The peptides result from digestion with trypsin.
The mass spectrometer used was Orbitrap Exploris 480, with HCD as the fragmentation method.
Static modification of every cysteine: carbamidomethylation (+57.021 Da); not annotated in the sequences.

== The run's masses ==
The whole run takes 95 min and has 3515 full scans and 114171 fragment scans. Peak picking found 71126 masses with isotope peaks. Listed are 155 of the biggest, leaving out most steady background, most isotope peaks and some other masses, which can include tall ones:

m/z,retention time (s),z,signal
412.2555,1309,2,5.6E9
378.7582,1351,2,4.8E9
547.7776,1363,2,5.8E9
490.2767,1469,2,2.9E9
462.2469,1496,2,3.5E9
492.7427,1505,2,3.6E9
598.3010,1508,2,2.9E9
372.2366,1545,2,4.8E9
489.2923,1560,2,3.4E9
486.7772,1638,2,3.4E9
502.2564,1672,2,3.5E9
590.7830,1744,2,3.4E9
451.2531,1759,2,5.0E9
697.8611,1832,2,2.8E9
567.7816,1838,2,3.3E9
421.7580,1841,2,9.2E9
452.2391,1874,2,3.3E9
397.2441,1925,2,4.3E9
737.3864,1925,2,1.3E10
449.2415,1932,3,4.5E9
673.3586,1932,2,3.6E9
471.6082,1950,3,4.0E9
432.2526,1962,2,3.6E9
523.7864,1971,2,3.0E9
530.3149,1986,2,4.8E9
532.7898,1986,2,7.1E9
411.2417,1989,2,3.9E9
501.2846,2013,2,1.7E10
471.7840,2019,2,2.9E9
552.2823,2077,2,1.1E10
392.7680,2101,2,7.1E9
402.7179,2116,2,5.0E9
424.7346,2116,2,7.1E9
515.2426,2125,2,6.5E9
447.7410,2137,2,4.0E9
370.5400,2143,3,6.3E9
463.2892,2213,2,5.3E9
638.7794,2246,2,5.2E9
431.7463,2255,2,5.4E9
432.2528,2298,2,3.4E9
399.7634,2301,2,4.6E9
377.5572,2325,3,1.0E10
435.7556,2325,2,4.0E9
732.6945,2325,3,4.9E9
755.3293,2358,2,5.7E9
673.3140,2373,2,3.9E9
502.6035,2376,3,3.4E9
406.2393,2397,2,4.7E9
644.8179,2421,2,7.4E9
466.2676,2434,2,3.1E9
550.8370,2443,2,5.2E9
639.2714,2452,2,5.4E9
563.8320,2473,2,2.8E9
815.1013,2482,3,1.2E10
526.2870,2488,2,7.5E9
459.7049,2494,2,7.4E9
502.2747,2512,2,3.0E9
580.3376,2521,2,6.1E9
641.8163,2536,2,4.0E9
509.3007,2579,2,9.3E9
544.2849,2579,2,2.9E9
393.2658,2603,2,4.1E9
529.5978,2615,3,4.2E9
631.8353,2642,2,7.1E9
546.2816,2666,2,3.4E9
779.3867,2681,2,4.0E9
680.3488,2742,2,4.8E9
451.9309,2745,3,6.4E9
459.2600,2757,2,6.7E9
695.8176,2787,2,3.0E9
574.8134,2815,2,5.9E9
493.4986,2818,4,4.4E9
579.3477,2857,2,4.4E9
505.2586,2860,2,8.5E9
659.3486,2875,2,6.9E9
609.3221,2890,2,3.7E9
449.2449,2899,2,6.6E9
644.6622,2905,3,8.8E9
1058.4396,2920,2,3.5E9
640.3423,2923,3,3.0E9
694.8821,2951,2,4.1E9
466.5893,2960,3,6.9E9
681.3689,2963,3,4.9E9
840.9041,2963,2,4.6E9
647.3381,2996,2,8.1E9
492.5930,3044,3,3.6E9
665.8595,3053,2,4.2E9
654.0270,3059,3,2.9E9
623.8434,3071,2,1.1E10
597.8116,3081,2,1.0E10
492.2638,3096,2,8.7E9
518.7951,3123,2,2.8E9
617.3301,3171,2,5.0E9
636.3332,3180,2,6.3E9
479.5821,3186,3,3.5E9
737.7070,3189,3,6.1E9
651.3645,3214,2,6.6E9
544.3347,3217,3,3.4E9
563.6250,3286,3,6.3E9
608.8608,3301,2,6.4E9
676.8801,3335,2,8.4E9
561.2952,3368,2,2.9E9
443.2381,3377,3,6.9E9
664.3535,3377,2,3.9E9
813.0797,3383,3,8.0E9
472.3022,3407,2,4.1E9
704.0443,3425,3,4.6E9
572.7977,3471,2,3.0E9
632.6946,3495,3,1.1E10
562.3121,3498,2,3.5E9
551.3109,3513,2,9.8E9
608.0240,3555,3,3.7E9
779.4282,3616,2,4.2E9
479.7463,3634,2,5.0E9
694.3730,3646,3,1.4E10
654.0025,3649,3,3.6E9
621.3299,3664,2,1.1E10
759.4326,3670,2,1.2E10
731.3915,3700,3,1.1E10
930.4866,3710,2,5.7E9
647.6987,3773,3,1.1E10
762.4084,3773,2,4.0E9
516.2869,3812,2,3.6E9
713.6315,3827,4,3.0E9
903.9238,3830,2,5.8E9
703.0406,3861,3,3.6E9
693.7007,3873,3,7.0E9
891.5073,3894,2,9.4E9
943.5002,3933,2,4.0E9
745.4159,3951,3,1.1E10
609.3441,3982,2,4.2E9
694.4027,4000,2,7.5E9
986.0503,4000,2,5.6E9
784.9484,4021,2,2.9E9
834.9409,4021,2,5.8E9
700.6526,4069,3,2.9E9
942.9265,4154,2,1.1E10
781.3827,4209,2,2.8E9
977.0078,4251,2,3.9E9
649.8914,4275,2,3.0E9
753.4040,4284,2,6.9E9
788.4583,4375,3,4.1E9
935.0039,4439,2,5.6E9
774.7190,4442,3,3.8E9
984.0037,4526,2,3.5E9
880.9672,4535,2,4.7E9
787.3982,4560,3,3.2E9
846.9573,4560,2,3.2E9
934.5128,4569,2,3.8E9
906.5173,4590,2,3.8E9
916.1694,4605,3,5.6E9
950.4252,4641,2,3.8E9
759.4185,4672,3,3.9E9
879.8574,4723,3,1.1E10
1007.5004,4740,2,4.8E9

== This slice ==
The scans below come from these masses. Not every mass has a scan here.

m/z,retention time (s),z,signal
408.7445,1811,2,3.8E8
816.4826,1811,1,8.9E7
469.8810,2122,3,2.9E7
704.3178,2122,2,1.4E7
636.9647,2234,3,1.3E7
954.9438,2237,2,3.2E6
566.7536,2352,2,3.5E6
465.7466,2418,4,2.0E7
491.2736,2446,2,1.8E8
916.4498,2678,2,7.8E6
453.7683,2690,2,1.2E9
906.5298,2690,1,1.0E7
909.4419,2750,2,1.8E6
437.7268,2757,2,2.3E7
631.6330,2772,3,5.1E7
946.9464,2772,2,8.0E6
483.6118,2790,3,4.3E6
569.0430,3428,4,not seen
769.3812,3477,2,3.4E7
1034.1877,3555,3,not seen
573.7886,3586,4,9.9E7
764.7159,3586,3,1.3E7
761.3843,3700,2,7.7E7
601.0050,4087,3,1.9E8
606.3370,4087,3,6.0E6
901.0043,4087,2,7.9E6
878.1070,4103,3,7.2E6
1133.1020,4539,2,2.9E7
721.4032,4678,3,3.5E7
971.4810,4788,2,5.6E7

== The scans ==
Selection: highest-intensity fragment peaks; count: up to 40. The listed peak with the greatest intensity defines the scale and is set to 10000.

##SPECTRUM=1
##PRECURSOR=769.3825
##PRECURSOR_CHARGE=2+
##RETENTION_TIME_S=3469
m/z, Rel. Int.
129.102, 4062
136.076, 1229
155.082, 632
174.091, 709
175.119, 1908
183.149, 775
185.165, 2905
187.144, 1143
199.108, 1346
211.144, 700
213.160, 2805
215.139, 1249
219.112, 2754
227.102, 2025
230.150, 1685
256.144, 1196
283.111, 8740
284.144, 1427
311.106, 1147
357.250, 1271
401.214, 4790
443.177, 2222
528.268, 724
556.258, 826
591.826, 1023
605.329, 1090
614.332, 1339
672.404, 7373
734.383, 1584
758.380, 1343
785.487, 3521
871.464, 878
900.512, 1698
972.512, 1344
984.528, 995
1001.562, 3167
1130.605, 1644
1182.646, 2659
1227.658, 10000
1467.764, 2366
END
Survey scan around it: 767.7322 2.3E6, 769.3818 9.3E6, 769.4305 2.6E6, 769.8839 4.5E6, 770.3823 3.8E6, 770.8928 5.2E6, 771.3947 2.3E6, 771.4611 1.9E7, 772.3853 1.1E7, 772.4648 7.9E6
Peak labels: y1 175.119, y6 672.404, y7 785.487, y8 900.512, y9 1001.562, y10 1130.605, y11 1227.658, y11²⁺ 614.332, b2 311.106, y9-NH3 984.528, y11-H2O²⁺ 605.329, a2 283.111, IP-CO internal 183.149, PE-CO internal 199.108, IP internal 211.144, PE internal 227.102, PETD internal 443.177, PETDI internal 556.258, immonium Y 136.076
Call: M[Oxidation]YPETDIPSILSR
Est. probability: 99%

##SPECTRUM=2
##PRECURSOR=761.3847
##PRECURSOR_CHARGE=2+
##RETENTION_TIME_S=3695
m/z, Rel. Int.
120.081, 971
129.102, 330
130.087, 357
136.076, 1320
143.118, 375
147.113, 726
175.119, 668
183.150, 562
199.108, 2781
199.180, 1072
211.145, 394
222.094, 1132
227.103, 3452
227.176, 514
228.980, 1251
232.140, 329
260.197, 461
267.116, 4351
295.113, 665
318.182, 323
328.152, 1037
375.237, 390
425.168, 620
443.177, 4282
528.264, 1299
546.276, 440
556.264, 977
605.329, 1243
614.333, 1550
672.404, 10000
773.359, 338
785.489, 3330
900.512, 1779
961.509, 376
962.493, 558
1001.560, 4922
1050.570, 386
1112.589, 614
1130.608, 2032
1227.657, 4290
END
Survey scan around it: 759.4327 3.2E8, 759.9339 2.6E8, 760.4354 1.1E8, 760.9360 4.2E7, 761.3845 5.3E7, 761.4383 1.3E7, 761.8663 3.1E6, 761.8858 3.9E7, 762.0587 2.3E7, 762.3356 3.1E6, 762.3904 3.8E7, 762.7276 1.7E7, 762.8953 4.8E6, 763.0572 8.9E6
Compared with scan 1, the neutral mass is about 16.00 Da lighter. Recurring here: scan 1's y1, y6, y7, y8, y9, y10, y11 and y11²⁺. Shifted by that mass: that scan's b2 to 295.113.
Peak labels: y1 175.119, y3 375.237, y6 672.404, y7 785.489, y8 900.512, y9 1001.560, y10 1130.608, y11 1227.657, y11²⁺ 614.333, b2 295.113, y10-H2O 1112.589, y11-H2O²⁺ 605.329, a2 267.116, IP-CO internal 183.150, PE-CO internal 199.108, IL-CO internal 199.180, IP internal 211.145, PE internal 227.103, IL internal 227.176, PET internal 328.152, PETD internal 443.177, PETDI internal 556.264, immonium Y 136.076
Call: MYPETDIPSILSR
Est. probability: 99%

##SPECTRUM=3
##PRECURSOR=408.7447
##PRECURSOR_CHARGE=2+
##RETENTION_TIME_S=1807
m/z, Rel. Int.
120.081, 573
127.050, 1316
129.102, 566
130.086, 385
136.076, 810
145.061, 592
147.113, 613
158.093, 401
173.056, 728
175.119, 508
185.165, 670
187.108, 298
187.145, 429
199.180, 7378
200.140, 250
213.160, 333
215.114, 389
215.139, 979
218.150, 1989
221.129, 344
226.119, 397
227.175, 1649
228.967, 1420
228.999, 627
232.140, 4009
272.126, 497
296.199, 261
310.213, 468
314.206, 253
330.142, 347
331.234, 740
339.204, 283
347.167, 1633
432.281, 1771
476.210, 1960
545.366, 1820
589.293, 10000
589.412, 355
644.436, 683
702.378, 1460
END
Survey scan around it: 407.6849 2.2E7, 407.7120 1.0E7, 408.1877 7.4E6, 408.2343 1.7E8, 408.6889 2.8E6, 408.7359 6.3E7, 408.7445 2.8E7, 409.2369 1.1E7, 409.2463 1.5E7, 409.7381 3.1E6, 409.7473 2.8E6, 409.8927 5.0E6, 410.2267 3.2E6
Peak labels: y1 147.113, y2 218.150, y3 331.234, y4 432.281, y5 545.366, y6 644.436, b2 173.056, b3 272.126, y1-H2O 129.102, y1-NH3 130.086, y2-H2O 200.140, y3-NH3 314.206, a2 145.061
Call: GDVITIAK
Est. probability: 99%

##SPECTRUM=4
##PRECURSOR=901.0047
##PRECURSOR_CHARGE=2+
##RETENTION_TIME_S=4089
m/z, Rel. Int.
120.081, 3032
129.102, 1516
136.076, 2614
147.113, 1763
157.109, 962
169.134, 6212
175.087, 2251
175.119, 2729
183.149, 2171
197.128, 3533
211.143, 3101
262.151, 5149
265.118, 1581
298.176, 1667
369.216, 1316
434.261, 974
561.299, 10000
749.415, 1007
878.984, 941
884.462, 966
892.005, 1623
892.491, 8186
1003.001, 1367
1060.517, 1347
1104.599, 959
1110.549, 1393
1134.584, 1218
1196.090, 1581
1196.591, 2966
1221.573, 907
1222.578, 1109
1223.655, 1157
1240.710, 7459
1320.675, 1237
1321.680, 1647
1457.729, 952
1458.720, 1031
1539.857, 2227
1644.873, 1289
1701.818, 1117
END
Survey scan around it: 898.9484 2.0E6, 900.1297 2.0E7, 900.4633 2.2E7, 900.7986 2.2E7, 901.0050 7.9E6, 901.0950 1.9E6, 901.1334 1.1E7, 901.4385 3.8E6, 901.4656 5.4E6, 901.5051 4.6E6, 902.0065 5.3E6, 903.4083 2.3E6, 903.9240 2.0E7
Peak labels: y1 175.119, y2 262.151, y5 561.299, y10 1134.584, b11 1240.710, b14 1539.857, y1-H2O 157.109, parent-H2O²⁺ 892.005, parent-NH3²⁺ 892.491
Call: RVVAQLLTLMDGLESR
Est. probability: 90%

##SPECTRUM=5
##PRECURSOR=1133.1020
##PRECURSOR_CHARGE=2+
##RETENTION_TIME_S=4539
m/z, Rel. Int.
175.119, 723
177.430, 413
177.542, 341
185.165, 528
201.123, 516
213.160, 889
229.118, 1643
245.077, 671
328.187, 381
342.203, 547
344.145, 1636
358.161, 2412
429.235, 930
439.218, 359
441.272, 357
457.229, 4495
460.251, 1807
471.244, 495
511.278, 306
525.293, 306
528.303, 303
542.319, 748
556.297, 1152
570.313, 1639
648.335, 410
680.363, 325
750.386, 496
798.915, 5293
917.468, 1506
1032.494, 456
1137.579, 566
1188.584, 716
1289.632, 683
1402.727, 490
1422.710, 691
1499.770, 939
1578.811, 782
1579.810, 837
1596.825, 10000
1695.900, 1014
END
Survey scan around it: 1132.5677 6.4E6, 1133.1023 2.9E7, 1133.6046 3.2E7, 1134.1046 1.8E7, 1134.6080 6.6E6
Peak labels: y1 175.119, y4 460.251, y9 917.468, y10 1032.494, y12 1188.584, y13 1289.632, y14 1402.727, y15 1499.770, y15²⁺ 750.386, y16 1596.825, y16²⁺ 798.915, y17 1695.900, b2 229.118, b3 358.161, b4 457.229, b5 570.313, y16-H2O 1578.811, b4-H2O 439.218, a2 201.123, a4 429.235, a5 542.319, VI-CO internal 185.165, VI internal 213.160, DE internal 245.077, EVI internal 342.203, DEV internal 344.145, EVIV internal 441.272, y16-H2O 13C 1579.810
Call: LDEVIVPPLTGVDTGAIDLGDR
Est. probability: 99%

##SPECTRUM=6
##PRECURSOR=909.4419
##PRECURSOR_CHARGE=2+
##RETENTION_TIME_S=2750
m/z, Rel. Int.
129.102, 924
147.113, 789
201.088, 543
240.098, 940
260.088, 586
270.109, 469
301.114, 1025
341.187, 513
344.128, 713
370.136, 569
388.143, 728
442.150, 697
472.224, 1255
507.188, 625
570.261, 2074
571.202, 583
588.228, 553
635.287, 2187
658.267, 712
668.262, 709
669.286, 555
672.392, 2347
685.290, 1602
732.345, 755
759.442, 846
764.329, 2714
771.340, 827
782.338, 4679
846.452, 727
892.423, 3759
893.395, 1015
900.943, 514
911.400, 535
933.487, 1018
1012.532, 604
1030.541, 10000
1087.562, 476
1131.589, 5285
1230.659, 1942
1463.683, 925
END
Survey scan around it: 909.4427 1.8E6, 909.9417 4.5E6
Peak labels: y1 147.113, y6 672.392, y8 846.452, y9 933.487, y10 1030.541, y11 1131.589, y12 1230.659, b2 201.088, b6 588.228, y1-H2O 129.102, y10-H2O 1012.532, b3-H2O 270.109, b6-NH3 571.202, b7-H2O 669.286, SDG internal 260.088, DGQ internal 301.114, SDGQ internal 388.143
Call: EASDGQVTPSSSPSDLLK
Est. probability: 90%

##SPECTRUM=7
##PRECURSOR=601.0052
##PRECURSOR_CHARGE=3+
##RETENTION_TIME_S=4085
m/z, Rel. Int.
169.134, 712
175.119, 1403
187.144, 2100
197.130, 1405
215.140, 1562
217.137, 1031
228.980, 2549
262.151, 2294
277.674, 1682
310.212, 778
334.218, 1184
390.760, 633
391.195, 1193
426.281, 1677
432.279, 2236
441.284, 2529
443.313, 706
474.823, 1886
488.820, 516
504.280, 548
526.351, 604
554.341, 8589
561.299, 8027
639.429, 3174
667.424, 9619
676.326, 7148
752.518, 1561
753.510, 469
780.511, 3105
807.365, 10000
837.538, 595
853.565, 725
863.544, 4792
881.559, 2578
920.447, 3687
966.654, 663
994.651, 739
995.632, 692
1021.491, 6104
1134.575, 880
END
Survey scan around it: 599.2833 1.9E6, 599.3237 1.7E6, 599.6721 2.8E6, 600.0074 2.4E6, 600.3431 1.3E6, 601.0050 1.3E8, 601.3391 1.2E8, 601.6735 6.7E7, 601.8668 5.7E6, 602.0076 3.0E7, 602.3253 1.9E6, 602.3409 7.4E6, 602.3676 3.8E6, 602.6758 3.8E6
Same neutral mass as scan 4, in a different charge state and at about the same time. Shared peaks include scan 4's y1, y2, y5 and y10.
Peak labels: y1 175.119, y2 262.151, y3 391.195, y4 504.280, y5 561.299, y6 676.326, y7 807.365, y8 920.447, y9 1021.491, y10 1134.575, b4 426.281, b5 554.341, b5²⁺ 277.674, b6 667.424, b6²⁺ 334.218, b7 780.511, b7²⁺ 390.760, b8 881.559, b8²⁺ 441.284, b9 994.651, b8-H2O 863.544, b8-H2O²⁺ 432.279, b9-H2O²⁺ 488.820, a6 639.429, a7 752.518, a8 853.565, LT-CO internal 187.144, LT-H2O internal 197.130, LT internal 215.140
Call: RVVAQLLTLMDGLESR
Est. probability: 99%

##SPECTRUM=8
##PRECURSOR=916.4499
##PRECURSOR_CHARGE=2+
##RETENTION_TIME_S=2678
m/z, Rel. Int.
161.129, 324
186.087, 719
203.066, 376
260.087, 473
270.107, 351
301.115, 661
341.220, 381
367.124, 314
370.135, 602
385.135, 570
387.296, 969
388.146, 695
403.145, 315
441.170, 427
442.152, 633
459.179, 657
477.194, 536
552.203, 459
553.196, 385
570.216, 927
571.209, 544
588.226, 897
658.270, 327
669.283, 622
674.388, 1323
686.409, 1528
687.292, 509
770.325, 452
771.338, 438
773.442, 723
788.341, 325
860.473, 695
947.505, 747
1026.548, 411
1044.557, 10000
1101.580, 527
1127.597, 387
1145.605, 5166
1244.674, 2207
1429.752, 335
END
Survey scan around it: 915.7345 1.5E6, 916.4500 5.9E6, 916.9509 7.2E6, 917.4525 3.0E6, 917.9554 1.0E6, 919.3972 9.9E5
Peak labels: none
Call: no reliable match

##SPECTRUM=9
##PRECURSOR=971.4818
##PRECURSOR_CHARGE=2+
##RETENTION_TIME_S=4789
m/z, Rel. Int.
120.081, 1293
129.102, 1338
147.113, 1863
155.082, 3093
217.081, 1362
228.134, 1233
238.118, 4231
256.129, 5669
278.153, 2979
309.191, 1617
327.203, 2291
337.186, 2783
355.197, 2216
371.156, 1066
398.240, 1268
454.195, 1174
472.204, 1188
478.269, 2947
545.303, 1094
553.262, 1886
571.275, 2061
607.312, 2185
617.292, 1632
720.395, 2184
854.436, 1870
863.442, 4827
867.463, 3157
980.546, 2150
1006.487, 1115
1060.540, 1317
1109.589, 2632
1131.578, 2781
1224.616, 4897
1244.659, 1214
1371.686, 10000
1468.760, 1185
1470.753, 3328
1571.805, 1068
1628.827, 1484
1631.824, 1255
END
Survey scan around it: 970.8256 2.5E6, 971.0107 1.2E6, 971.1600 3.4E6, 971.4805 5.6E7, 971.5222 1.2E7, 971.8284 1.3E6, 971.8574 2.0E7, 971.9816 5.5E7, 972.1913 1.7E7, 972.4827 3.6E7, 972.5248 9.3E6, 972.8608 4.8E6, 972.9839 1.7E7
Peak labels: y1 147.113, y2 278.153, y4 478.269, y12 1470.753, y13 1571.805, y14 1628.827, y15²⁺ 863.442, b2 217.081, b4 371.156, b5 472.204, y1-H2O 129.102, y15-H2O²⁺ 854.436, b5-H2O 454.195, PGT-H2O internal 238.118, PGT internal 256.129, immonium F 120.081
Call: TDPGTIFDELFLDTVMK
Est. probability: 90%
Likely co-fragmented peptide: LGVQLVGLSVDSIYSHIAWLTDIEQR (3+), giving b4 398.240, y4 545.303, y8 1060.540, y9 1131.578, y10 1244.659, y12 1468.760, y13 1631.824

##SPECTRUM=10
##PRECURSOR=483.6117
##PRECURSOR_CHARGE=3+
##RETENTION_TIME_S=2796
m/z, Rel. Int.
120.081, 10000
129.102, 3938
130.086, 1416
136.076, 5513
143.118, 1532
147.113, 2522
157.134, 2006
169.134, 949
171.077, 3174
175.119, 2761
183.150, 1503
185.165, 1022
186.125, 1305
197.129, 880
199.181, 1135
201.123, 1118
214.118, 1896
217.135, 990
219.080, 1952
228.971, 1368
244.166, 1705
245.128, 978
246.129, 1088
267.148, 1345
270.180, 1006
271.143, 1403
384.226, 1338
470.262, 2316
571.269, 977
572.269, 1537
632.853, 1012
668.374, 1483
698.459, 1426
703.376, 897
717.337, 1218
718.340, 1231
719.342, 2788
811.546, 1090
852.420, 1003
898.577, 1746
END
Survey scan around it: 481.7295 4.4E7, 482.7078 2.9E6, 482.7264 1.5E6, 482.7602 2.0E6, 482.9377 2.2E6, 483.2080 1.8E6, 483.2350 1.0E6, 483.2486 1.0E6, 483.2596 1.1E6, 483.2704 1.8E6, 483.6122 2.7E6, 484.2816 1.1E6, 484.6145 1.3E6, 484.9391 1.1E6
Peak labels: y1 175.119, y6 698.459, y7 811.546, y8 898.577, y12²⁺ 632.853, y13²⁺ 668.374, b9 852.420, a2 157.134
Call: IAGGDHSITLPVLR
Est. probability: 99%

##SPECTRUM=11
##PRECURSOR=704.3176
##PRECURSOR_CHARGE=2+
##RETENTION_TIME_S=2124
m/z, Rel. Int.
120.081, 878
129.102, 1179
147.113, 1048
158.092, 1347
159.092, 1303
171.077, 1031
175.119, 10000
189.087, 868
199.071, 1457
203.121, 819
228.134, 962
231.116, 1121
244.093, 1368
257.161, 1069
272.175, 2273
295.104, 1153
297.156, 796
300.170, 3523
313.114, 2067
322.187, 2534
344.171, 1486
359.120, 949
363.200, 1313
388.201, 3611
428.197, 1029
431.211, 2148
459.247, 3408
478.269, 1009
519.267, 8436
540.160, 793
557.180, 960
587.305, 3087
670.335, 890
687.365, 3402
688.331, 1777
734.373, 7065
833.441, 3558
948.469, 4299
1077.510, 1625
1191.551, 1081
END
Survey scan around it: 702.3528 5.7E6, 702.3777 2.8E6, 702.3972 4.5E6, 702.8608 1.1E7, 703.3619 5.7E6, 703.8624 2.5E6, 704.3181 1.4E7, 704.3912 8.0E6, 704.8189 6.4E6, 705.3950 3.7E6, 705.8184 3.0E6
Peak labels: y1 175.119, y2 322.187, y3 459.247, y4 587.305, y5 734.373, y6 833.441, y7 948.469, y8 1077.510, y9 1191.551, y1-NH3 158.092, b2-H2O 199.071, b3-H2O 313.114, b5-H2O 557.180, a2 189.087, NE internal 244.093, NED internal 359.120, immonium F 120.081
Call: ESNEDVFQHFR
Est. probability: 99%

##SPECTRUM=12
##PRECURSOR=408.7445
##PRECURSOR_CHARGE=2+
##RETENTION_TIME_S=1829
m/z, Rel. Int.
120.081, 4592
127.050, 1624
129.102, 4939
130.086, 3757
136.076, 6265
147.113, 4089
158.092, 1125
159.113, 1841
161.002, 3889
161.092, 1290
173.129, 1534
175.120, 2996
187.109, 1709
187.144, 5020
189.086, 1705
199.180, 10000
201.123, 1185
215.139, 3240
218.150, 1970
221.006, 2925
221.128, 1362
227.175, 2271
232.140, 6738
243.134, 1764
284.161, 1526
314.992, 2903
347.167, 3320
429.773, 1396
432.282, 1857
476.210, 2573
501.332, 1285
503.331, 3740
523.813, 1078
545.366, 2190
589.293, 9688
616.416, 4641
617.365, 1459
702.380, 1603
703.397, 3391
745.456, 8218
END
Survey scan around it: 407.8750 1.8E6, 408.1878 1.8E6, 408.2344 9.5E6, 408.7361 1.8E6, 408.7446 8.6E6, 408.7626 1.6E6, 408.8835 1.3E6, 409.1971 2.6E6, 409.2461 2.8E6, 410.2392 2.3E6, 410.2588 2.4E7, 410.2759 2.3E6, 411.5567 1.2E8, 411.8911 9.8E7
The same precursor as scan 3 and at about the same time. Shared peaks include scan 3's y1, y2, y4 and y5.
Peak labels: y1 147.113, y2 218.150, y4 432.282, y5 545.366, y1-H2O 129.102, y1-NH3 130.086, y2-NH3 201.123
Call: GDVITIAK
Est. probability: 90%

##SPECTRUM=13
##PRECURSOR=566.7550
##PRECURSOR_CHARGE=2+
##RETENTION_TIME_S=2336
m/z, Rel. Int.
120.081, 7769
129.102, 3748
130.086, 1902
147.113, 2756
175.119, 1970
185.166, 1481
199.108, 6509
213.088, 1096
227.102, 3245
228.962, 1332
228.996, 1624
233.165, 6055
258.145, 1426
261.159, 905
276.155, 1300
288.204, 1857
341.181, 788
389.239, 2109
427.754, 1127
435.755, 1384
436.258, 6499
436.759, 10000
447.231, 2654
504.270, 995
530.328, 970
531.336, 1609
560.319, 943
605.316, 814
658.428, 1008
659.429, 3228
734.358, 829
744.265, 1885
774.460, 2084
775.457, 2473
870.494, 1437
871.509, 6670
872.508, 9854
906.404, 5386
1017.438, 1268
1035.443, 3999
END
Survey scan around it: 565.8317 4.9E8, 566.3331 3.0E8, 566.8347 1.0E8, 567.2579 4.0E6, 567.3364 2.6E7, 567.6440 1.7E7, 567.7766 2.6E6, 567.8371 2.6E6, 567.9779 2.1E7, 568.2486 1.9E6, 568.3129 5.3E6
Peak labels: y1 147.113, y2 276.155, y3 389.239, y4 504.270, y5 605.316, y6 734.358, y8 906.404, y9 1035.443, b2 227.102, b7 744.265, y1-H2O 129.102, y1-NH3 130.086, y2-H2O 258.145, y9-H2O 1017.438, a2 199.108
Call: PEGDETDLEK
Est. probability: 99%

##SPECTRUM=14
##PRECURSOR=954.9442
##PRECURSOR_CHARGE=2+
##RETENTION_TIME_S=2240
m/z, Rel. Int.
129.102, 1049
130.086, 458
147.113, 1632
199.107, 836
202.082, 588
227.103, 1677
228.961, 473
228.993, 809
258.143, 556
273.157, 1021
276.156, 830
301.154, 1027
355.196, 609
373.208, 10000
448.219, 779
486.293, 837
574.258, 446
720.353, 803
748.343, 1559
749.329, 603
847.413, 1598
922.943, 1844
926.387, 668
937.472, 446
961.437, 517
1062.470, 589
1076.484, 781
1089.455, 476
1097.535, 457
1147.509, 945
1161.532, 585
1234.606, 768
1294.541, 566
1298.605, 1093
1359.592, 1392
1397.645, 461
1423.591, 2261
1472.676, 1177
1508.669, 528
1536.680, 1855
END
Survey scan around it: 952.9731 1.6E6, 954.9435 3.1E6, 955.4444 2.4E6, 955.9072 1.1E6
Peak labels: y1 147.113, y2 276.156, y3 373.208, y4 486.293, y9 1062.470, y10 1161.532, y11 1298.605, b3 202.082, b4 301.154, b5 448.219, b7 748.343, b8 847.413, b9 961.437, b10 1076.484, b11 1147.509, b11²⁺ 574.258, b12 1294.541, b13 1423.591, b14 1536.680, y1-H2O 129.102, y1-NH3 130.086, y2-H2O 258.143, y3-H2O 355.196, y11-CH4SO 1234.606, b13-CH4SO 1359.592, b14-CH4SO 1472.676, a4 273.157, parent-CH4SO²⁺ 922.943, PE-CO internal 199.107, PE internal 227.103
Call: SGGVFYHVNDAM[Oxidation]EIPEK
Est. probability: 99%

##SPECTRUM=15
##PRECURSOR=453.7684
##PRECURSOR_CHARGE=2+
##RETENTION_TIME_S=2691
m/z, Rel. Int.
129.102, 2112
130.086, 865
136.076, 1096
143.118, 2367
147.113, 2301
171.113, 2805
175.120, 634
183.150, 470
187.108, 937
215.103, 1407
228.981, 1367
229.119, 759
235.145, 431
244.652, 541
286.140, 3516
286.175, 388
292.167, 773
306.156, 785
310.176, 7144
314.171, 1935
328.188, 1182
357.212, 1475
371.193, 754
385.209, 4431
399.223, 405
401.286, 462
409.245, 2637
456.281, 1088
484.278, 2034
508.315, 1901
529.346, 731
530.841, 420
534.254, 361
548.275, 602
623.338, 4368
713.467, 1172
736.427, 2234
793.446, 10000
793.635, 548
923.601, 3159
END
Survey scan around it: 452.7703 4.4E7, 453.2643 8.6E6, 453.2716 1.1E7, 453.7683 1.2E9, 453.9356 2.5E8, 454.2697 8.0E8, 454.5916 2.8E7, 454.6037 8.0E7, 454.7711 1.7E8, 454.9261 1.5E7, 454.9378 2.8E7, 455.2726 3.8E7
Peak labels: y1 147.113, y2 310.176, y3 409.245, y4 508.315, y5 623.338, y6 736.427, y7 793.446, b2 171.113, b4 399.223, y1-H2O 129.102, y1-NH3 130.086, y2-H2O 292.167, a2 143.118, DV-CO internal 187.108, DV internal 215.103, ID internal 229.119, GID internal 286.140, DVV internal 314.171, IDV internal 328.188, GIDV internal 385.209, immonium Y 136.076
Call: LGIDVVYK
Est. probability: 99%
Likely co-fragmented peptide: MPAHPIALQLIR (3+), giving y1 175.120, y3 401.286, y4 529.346, y6 713.467, y8 923.601

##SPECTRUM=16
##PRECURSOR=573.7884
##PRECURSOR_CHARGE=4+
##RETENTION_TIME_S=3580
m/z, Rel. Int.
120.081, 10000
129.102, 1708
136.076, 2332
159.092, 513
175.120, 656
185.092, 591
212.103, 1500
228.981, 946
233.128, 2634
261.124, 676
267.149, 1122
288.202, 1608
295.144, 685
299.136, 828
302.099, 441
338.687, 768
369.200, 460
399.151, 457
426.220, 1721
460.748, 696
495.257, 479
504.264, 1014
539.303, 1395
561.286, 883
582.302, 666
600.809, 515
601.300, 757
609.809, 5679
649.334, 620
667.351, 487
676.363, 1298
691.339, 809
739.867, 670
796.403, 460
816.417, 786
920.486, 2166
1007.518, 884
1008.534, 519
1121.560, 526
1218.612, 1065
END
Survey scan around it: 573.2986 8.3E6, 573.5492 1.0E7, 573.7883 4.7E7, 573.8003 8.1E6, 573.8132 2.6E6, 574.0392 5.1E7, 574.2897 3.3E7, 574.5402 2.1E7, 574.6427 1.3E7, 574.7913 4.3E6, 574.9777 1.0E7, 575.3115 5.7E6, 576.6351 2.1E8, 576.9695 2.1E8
Peak labels: y1 175.120, y3 369.200, y4 426.220, y5 539.303, y6 676.363, y6²⁺ 338.687, y8 920.486, y8²⁺ 460.748, y9 1007.518, y9²⁺ 504.264, y10 1121.560, y10²⁺ 561.286, y11 1218.612, y11²⁺ 609.809, y12²⁺ 691.339, y13²⁺ 739.867, b2 295.144, b6 667.351, y9-H2O²⁺ 495.257, y11-H2O²⁺ 600.809, y11-NH3²⁺ 601.300, b6-H2O 649.334, b7-H2O 796.403, a2 267.149, SP internal 185.092, PN internal 212.103, PY-CO internal 233.128, PY internal 261.124, PNS internal 299.136, immonium F 120.081, immonium Y 136.076
Call: FFTTVAFPYPNSPFHLGHGR
Est. probability: 99%

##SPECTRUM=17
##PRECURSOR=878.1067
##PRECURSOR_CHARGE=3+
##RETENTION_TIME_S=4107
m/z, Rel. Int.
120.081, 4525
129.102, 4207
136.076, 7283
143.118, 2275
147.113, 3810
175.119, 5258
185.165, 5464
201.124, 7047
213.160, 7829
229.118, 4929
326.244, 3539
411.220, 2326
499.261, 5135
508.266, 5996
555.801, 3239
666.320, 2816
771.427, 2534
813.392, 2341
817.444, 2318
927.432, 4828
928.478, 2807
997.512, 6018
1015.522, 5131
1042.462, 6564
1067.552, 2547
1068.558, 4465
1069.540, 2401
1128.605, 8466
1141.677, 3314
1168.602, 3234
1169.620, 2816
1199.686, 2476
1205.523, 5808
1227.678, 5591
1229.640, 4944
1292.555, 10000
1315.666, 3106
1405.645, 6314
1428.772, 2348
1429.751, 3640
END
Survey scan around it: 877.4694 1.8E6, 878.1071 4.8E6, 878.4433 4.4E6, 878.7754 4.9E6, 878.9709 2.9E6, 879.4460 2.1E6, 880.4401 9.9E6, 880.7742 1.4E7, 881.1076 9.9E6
Peak labels: y1 175.119, y5 666.320, y6 813.392, y7 927.432, y8 1042.462, y9 1205.523, y10 1292.555, y11 1405.645, b9 1015.522, b9²⁺ 508.266, b10 1128.605, b11 1227.678, b9-H2O 997.512, b9-H2O²⁺ 499.261, b10-H2O²⁺ 555.801, a11 1199.686, LV-CO internal 185.165, SL internal 201.124, LV internal 213.160, LVL internal 326.244, immonium F 120.081, immonium Y 136.076
Call: LRPFSPTESLVLSYDNFEQAYR
Est. probability: 99%

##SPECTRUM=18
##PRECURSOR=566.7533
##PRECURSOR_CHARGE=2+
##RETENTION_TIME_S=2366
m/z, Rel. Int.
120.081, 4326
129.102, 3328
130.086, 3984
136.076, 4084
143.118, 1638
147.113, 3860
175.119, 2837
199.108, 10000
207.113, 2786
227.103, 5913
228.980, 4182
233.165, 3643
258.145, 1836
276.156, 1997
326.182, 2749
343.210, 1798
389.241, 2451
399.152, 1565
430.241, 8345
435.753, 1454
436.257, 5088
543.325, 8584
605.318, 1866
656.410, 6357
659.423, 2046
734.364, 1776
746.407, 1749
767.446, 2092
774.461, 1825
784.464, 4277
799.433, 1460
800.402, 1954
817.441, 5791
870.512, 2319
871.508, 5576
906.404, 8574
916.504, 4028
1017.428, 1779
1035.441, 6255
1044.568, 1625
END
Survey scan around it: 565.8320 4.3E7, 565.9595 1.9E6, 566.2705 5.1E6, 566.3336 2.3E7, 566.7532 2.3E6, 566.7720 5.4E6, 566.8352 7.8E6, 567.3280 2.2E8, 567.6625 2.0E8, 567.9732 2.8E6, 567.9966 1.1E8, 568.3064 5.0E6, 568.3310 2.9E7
The same precursor as scan 13. Shared peaks include scan 13's b2, y1, y2, y3, y5, y6, y8 and y9.
Peak labels: y1 147.113, y2 276.156, y3 389.241, y5 605.318, y6 734.364, y8 906.404, y9 1035.441, b2 227.103, b4 399.152, y1-H2O 129.102, y1-NH3 130.086, y2-H2O 258.145, y9-H2O 1017.428, a2 199.108
Call: PEGDETDLEK
Est. probability: 99%

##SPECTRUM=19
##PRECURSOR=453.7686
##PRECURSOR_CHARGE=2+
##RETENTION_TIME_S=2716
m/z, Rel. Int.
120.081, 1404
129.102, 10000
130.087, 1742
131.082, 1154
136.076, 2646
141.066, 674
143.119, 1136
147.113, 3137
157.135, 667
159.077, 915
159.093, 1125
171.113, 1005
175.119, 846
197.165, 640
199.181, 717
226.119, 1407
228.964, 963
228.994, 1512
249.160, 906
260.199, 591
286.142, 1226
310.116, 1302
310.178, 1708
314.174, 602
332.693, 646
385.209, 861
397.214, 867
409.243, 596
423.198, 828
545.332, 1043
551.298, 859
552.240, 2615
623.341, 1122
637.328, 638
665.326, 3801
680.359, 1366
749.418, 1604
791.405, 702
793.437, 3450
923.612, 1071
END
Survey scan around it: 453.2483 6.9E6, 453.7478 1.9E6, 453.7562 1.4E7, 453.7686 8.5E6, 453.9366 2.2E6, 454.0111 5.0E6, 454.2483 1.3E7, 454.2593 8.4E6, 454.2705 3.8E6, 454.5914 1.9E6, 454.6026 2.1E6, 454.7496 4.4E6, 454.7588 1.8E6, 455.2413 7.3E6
Same precursor as scan 15 and at about the same time. The peaks in common include that scan's b2, y1, y2, y3, y5 and y7.
Peak labels: y1 147.113, y2 310.178, y3 409.243, y5 623.341, y7 793.437, b2 171.113, y1-H2O 129.102, y1-NH3 130.087, a2 143.119, GID internal 286.142, DVV internal 314.174, GIDV internal 385.209, immonium Y 136.076
Call: LGIDVVYK
Est. probability: 99%

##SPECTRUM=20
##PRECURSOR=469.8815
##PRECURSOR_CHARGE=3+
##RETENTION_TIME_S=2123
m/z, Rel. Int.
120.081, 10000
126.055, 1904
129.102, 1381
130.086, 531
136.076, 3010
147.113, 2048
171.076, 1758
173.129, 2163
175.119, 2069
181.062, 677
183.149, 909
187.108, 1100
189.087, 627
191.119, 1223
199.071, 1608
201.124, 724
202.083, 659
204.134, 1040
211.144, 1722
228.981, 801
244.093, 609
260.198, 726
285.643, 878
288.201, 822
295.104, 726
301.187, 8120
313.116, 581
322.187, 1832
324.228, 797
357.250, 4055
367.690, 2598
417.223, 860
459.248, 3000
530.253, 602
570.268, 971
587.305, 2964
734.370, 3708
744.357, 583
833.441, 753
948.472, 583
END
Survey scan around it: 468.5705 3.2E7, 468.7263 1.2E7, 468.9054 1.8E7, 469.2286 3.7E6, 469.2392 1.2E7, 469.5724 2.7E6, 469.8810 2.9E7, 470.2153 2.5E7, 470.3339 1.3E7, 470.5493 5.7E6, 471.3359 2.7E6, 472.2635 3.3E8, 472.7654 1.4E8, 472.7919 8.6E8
Same neutral mass as scan 11, in a different charge state and at about the same time. Recurring here: that scan's y1, y2, y3, y4, y5, y6 and y7.
Peak labels: y1 175.119, y2 322.187, y3 459.248, y4 587.305, y5 734.370, y5²⁺ 367.690, y6 833.441, y6²⁺ 417.223, y7 948.472, y4-NH3²⁺ 285.643, y8-H2O²⁺ 530.253, b2-H2O 199.071, b3-H2O 313.116, a2 189.087, SN internal 202.083, NE internal 244.093, immonium F 120.081
Call: ESNEDVFQHFR
Est. probability: 99%

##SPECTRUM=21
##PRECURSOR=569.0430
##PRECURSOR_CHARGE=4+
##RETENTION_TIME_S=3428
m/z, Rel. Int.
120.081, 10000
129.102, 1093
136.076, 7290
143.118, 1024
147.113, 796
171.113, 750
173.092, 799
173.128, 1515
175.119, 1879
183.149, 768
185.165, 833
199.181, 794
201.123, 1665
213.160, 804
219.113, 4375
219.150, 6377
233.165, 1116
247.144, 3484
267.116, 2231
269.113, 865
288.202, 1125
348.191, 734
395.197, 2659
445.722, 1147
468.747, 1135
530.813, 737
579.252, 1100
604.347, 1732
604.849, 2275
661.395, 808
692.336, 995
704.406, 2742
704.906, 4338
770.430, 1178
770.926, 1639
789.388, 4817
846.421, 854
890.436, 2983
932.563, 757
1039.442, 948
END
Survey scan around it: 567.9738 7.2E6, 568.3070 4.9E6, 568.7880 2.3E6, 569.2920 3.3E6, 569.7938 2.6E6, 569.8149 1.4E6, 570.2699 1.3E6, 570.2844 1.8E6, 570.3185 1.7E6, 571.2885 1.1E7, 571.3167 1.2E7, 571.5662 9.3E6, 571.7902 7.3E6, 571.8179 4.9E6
Peak labels: y1 147.113, b2 247.144, y1-H2O 129.102, a2 219.150, immonium F 120.081, immonium Y 136.076
Call: FVSDTDTEVIAHLIEHYRK
Est. probability: 60%
Next best: something unlisted, probability 40%

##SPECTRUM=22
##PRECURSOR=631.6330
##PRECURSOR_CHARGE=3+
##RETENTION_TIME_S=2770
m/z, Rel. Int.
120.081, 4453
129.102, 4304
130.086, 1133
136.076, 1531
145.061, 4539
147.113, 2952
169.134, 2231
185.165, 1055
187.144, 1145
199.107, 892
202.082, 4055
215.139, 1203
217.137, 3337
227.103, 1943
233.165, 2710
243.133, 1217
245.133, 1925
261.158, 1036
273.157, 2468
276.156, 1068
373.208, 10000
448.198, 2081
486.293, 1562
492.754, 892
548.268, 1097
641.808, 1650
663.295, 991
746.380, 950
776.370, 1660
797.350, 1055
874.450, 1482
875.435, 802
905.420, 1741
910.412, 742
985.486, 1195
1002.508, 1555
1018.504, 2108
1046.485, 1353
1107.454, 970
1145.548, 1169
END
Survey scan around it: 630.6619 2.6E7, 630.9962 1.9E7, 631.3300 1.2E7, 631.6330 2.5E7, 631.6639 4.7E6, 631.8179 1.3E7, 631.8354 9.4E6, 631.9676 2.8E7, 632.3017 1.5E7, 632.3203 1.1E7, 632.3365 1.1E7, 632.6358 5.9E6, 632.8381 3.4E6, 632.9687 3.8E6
Compared with scan 14, this peptide measures about 16.00 Da lighter. The peaks in common include that scan's b3, y1, y2, y3 and y4. Moved by the same mass: scan 14's y9 to 1046.485, y10 to 1145.548.
Peak labels: y1 147.113, y2 276.156, y3 373.208, y4 486.293, y6 746.380, y9 1046.485, y10 1145.548, y11²⁺ 641.808, b2 145.061, b3 202.082, y1-H2O 129.102, y1-NH3 130.086, PE-CO internal 199.107, EI-CO internal 215.139, PE internal 227.103, EI internal 243.133, FYH internal 448.198, immonium F 120.081, immonium Y 136.076
Call: SGGVFYHVNDAMEIPEK
Est. probability: 99%
Likely co-fragmented peptide: IMIELDGTENK (2+), giving b2 245.133, y2 261.158, y5 548.268, y6 663.295, y8 905.420, y9 1018.504

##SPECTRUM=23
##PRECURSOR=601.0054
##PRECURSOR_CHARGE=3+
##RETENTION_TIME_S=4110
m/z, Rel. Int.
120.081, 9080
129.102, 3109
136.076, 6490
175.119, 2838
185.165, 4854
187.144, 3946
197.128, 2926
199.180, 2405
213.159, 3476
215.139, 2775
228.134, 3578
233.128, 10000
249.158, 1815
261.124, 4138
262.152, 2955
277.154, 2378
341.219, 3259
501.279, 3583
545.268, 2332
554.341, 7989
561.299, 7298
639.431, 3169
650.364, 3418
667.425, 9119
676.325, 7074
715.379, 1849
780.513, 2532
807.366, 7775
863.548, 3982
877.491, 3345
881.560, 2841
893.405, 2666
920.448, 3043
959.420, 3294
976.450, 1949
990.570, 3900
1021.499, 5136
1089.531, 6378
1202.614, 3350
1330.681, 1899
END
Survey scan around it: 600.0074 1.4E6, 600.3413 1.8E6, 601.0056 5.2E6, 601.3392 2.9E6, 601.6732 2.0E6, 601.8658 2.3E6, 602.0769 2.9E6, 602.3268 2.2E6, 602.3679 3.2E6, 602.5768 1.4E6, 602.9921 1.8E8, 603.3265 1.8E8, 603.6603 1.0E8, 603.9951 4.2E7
Same neutral mass as scan 4, at another charge and at about the same time. Shared peaks include that scan's y1, y2 and y5.
Peak labels: y1 175.119, y2 262.152, y5 561.299, y6 676.325, y7 807.366, y8 920.448, y9 1021.499, b5 554.341, b6 667.425, b7 780.513, b8 881.560, y13-NH3²⁺ 715.379, b2-NH3²⁺ 120.081, b8-H2O 863.548, a6 639.431, LT-CO internal 187.144, LT-H2O internal 197.128, LT internal 215.139
Call: RVVAQLLTLMDGLESR
Est. probability: 99%

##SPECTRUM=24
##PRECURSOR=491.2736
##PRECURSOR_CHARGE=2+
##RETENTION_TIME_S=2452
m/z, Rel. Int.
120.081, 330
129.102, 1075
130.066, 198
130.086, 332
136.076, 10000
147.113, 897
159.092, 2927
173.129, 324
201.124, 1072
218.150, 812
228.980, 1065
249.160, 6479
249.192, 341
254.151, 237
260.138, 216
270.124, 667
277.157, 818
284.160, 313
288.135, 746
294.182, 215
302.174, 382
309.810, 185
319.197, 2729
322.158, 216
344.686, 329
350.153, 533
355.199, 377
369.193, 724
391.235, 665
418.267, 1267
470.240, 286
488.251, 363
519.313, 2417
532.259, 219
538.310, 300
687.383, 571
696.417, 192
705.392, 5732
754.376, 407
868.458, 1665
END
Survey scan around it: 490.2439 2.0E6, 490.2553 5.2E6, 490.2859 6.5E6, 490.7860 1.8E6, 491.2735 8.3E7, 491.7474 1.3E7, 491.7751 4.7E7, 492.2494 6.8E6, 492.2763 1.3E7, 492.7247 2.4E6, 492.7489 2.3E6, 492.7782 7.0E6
Peak labels: y1 147.113, y2 218.150, y3 319.197, y4 418.267, y5 519.313, y6 705.392, y7 868.458, b2 277.157, y1-H2O 129.102, y1-NH3 130.086, y2-NH3 201.124, y3-NH3 302.174, y6-H2O 687.383, y6-NH3²⁺ 344.686, a2 249.160, WT-CO internal 260.138, WT-H2O internal 270.124, WT internal 288.135, YW-CO internal 322.158, YW internal 350.153, WTVT internal 488.251, immonium Y 136.076, immonium W 159.092
Call: LYWTVTAK
Est. probability: 99%

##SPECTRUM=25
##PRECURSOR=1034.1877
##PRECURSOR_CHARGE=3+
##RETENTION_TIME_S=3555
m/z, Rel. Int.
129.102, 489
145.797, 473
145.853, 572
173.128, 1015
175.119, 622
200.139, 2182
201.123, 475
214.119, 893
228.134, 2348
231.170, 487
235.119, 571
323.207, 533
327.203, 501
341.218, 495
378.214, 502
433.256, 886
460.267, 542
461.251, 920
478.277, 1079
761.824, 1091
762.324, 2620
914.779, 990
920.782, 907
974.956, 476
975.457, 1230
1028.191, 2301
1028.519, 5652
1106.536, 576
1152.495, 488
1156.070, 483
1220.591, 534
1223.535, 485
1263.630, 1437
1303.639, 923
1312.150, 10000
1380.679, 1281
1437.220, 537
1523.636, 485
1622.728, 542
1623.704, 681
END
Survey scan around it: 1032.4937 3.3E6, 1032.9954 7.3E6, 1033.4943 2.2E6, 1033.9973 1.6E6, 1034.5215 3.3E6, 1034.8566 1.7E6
Peak labels: y1 175.119, y18²⁺ 1106.536, y19²⁺ 1156.070, y21²⁺ 1263.630, y22²⁺ 1312.150, y23²⁺ 1380.679, y23³⁺ 920.782, y24²⁺ 1437.220, b2 228.134, b3 341.218, b4 478.277, y22-NH3²⁺ 1303.639, b3-H2O 323.207, b4-H2O 460.267, b4-NH3 461.251, a2 200.139, parent-H2O³⁺ 1028.191, parent-NH3³⁺ 1028.519, HP internal 235.119
Call: QVIHPSQVEIANSVFS[Formyl]PSKEELEWYR
Est. probability: 10%
Next best: QVIHPSQVEIANSVFSPS[Formyl]KEELEWYR, probability 10%; QVIHPSQVEIANS[Formyl]VFSPSKEELEWYR, probability 10%; something unlisted, probability 70%
Same sequence; the site is what is uncertain.

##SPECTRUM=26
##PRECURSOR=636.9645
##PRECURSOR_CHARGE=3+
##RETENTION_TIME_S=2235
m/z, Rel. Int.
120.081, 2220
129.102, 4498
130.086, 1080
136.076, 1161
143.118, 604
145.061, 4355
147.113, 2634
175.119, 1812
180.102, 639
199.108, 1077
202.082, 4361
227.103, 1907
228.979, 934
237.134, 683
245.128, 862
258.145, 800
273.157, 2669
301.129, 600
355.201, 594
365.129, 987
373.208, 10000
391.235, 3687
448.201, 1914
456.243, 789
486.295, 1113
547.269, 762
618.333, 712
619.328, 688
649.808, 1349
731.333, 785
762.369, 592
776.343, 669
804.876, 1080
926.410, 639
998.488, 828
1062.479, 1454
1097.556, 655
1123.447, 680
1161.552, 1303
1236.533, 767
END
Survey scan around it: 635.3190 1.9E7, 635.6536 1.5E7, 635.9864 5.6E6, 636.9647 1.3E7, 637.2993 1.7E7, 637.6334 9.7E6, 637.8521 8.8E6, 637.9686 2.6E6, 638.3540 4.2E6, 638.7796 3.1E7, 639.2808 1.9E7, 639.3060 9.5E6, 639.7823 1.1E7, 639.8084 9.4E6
Same neutral mass as scan 14, in a different charge state and at about the same time. Recurring here: that scan's b3, y1, y3, y4, y9 and y10.
Peak labels: y1 147.113, y3 373.208, y4 486.295, y6 762.369, y9 1062.479, y10 1161.552, y11²⁺ 649.808, y12²⁺ 731.333, y13²⁺ 804.876, b2 145.061, b3 202.082, y1-H2O 129.102, y1-NH3 130.086, y2-H2O 258.145, y3-H2O 355.201, y10-CH4SO 1097.556, PE-CO internal 199.108, PE internal 227.103, HV internal 237.134, YH internal 301.129, FYH internal 448.201, VFYH internal 547.269, immonium F 120.081, immonium Y 136.076
Call: SGGVFYHVNDAM[Oxidation]EIPEK
Est. probability: 99%

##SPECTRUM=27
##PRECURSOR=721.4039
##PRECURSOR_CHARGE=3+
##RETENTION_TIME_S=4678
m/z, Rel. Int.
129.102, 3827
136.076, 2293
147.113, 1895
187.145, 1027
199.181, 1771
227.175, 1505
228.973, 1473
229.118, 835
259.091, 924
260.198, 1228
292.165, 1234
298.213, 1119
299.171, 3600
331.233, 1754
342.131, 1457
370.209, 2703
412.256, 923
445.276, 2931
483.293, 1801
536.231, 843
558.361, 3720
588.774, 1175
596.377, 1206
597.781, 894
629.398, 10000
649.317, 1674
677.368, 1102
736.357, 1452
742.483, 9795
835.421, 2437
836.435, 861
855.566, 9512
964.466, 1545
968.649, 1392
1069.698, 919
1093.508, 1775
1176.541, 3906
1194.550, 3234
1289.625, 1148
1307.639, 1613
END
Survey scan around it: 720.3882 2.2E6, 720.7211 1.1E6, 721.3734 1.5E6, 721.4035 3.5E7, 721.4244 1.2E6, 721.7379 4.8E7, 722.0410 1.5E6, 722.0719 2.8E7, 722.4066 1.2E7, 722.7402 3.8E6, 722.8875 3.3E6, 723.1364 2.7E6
Peak labels: y1 147.113, y2 260.198, y3 331.233, y4 445.276, y5 558.361, y6 629.398, y7 742.483, y8 855.566, y9 968.649, y10 1069.698, b2 292.165, b4 536.231, b5 649.317, b6 736.357, b7 835.421, b8 964.466, b9 1093.508, b10 1194.550, b10²⁺ 597.781, b11 1307.639, y1-H2O 129.102, b10-H2O 1176.541, b10-H2O²⁺ 588.774, b11-H2O 1289.625, IL-CO internal 199.181, IL internal 227.175, DL internal 229.118, EE internal 259.091, LLA internal 298.213, ALN internal 299.171, ALNA internal 370.209, LALN internal 412.256, immonium Y 136.076
Call: YKEDLSVEETILLALNALK
Est. probability: 99%

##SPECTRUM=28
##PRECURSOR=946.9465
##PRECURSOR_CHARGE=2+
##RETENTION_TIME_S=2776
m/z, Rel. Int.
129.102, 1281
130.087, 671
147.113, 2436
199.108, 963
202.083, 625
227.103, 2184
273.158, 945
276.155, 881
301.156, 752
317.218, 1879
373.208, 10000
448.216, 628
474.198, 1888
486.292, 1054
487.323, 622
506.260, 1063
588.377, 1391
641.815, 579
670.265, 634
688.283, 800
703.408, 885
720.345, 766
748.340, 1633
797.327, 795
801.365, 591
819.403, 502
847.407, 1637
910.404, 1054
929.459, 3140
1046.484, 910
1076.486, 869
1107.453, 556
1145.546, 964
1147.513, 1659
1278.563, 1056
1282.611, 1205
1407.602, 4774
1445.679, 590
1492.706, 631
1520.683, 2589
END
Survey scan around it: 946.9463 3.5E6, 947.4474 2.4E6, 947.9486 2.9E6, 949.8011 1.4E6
Same neutral mass as scan 22, at another charge and at about the same time. Shared peaks include scan 22's b3, y1, y2, y3, y4, y9, y10 and y11²⁺.
Peak labels: y1 147.113, y2 276.155, y3 373.208, y4 486.292, y9 1046.484, y10 1145.546, y11 1282.611, y11²⁺ 641.815, y12 1445.679, b3 202.083, b4 301.156, b5 448.216, b7 748.340, b8 847.407, b10 1076.486, b11 1147.513, b12 1278.563, b13 1407.602, b14 1520.683, y1-H2O 129.102, y1-NH3 130.087, a4 273.158, a7 720.345, PE-CO internal 199.108, PE internal 227.103
Call: SGGVFYHVNDAMEIPEK
Est. probability: 99%

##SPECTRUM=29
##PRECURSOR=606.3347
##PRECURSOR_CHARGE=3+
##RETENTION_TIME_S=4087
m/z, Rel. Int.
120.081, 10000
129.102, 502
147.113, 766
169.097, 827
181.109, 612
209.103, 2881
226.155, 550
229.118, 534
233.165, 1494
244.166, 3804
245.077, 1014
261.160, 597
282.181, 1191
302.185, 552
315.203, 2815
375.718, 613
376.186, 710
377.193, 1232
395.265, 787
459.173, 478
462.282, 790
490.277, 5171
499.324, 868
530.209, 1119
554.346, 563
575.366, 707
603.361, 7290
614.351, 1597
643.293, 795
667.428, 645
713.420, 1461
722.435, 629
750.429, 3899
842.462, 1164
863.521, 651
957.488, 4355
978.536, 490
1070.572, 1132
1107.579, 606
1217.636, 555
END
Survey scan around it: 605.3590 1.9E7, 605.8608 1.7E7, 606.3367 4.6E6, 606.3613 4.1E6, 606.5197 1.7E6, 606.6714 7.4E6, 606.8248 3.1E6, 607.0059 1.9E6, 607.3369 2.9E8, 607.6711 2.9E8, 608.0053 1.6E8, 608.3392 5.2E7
Peak labels: b5 554.346, b6 667.428, b2-NH3²⁺ 120.081
Call: RVVAQLLTLM[Oxidation]DGLESR
Est. probability: 60%
Next best: something unlisted, probability 40%

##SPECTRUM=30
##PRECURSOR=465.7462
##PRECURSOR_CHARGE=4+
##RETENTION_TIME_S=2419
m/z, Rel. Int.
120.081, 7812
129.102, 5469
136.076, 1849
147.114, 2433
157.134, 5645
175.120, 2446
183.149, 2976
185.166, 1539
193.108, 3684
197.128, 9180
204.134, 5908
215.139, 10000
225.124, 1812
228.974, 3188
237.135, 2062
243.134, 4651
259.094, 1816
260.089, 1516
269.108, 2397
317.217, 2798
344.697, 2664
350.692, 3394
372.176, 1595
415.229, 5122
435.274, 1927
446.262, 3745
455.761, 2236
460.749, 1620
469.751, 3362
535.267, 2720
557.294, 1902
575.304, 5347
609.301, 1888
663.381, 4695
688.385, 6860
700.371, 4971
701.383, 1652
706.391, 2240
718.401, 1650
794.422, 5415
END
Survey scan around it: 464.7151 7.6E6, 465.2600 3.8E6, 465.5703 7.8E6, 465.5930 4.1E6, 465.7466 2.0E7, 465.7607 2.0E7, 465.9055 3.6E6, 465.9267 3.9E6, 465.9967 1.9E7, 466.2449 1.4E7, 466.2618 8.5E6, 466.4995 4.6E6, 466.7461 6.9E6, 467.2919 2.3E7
Peak labels: y1 147.114, y4 415.229, y6 706.391, y8²⁺ 460.749, y1-H2O 129.102, a2 157.134, immonium F 120.081, immonium Y 136.076
Call: AIVHSGDLFDVYKPGNK
Est. probability: 75%
Next best: something unlisted, probability 25%

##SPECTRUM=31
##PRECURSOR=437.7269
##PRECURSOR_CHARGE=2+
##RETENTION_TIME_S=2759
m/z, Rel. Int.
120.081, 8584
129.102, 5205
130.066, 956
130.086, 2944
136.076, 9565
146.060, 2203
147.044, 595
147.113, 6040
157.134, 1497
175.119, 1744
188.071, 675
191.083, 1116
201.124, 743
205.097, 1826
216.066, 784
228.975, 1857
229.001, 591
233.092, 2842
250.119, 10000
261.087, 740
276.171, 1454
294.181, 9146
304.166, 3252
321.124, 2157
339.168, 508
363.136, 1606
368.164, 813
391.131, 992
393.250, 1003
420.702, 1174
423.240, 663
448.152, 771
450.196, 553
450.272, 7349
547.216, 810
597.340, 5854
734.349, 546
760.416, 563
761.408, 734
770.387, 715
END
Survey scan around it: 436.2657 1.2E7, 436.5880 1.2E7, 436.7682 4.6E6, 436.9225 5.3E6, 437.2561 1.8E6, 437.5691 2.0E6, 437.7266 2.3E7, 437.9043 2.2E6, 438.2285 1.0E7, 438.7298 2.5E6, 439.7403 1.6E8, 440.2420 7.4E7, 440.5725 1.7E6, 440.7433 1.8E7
Peak labels: y1 147.113, y2 294.181, y3 393.250, y4 450.272, y5 597.340, y1-H2O 129.102, y1-NH3 130.086, y2-H2O 276.171, b2-NH3 261.087, a2 250.119, FG internal 205.097, FGV internal 304.166, YFG internal 368.164, immonium F 120.081, immonium Y 136.076
Call: NYFGVFK
Est. probability: 99%

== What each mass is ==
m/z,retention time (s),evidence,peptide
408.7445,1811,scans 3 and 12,GDVITIAK
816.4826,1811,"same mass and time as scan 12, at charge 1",GDVITIAK
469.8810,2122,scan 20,ESNEDVFQHFR
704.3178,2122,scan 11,ESNEDVFQHFR
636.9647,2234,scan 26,SGGVFYHVNDAM[Oxidation]EIPEK
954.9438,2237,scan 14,SGGVFYHVNDAM[Oxidation]EIPEK
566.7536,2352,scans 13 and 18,PEGDETDLEK
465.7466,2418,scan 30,AIVHSGDLFDVYKPGNK (uncertain)
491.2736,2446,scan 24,LYWTVTAK
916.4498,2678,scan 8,no label
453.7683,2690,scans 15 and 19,LGIDVVYK
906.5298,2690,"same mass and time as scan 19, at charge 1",LGIDVVYK
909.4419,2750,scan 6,EASDGQVTPSSSPSDLLK
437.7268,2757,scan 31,NYFGVFK
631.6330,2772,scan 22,SGGVFYHVNDAMEIPEK
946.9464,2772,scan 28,SGGVFYHVNDAMEIPEK
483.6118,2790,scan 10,IAGGDHSITLPVLR
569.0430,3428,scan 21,FVSDTDTEVIAHLIEHYRK (uncertain)
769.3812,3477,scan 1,M[Oxidation]YPETDIPSILSR
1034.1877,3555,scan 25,QVIHPSQVEIANSVFS[Formyl]PSKEELEWYR (only a guess)
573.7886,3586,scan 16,FFTTVAFPYPNSPFHLGHGR
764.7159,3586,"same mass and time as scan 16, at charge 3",FFTTVAFPYPNSPFHLGHGR
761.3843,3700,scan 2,MYPETDIPSILSR
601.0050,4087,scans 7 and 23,RVVAQLLTLMDGLESR
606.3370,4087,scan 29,RVVAQLLTLM[Oxidation]DGLESR (uncertain)
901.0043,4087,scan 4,RVVAQLLTLMDGLESR
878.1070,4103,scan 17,LRPFSPTESLVLSYDNFEQAYR
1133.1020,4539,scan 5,LDEVIVPPLTGVDTGAIDLGDR
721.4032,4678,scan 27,YKEDLSVEETILLALNALK
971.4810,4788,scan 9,TDPGTIFDELFLDTVMK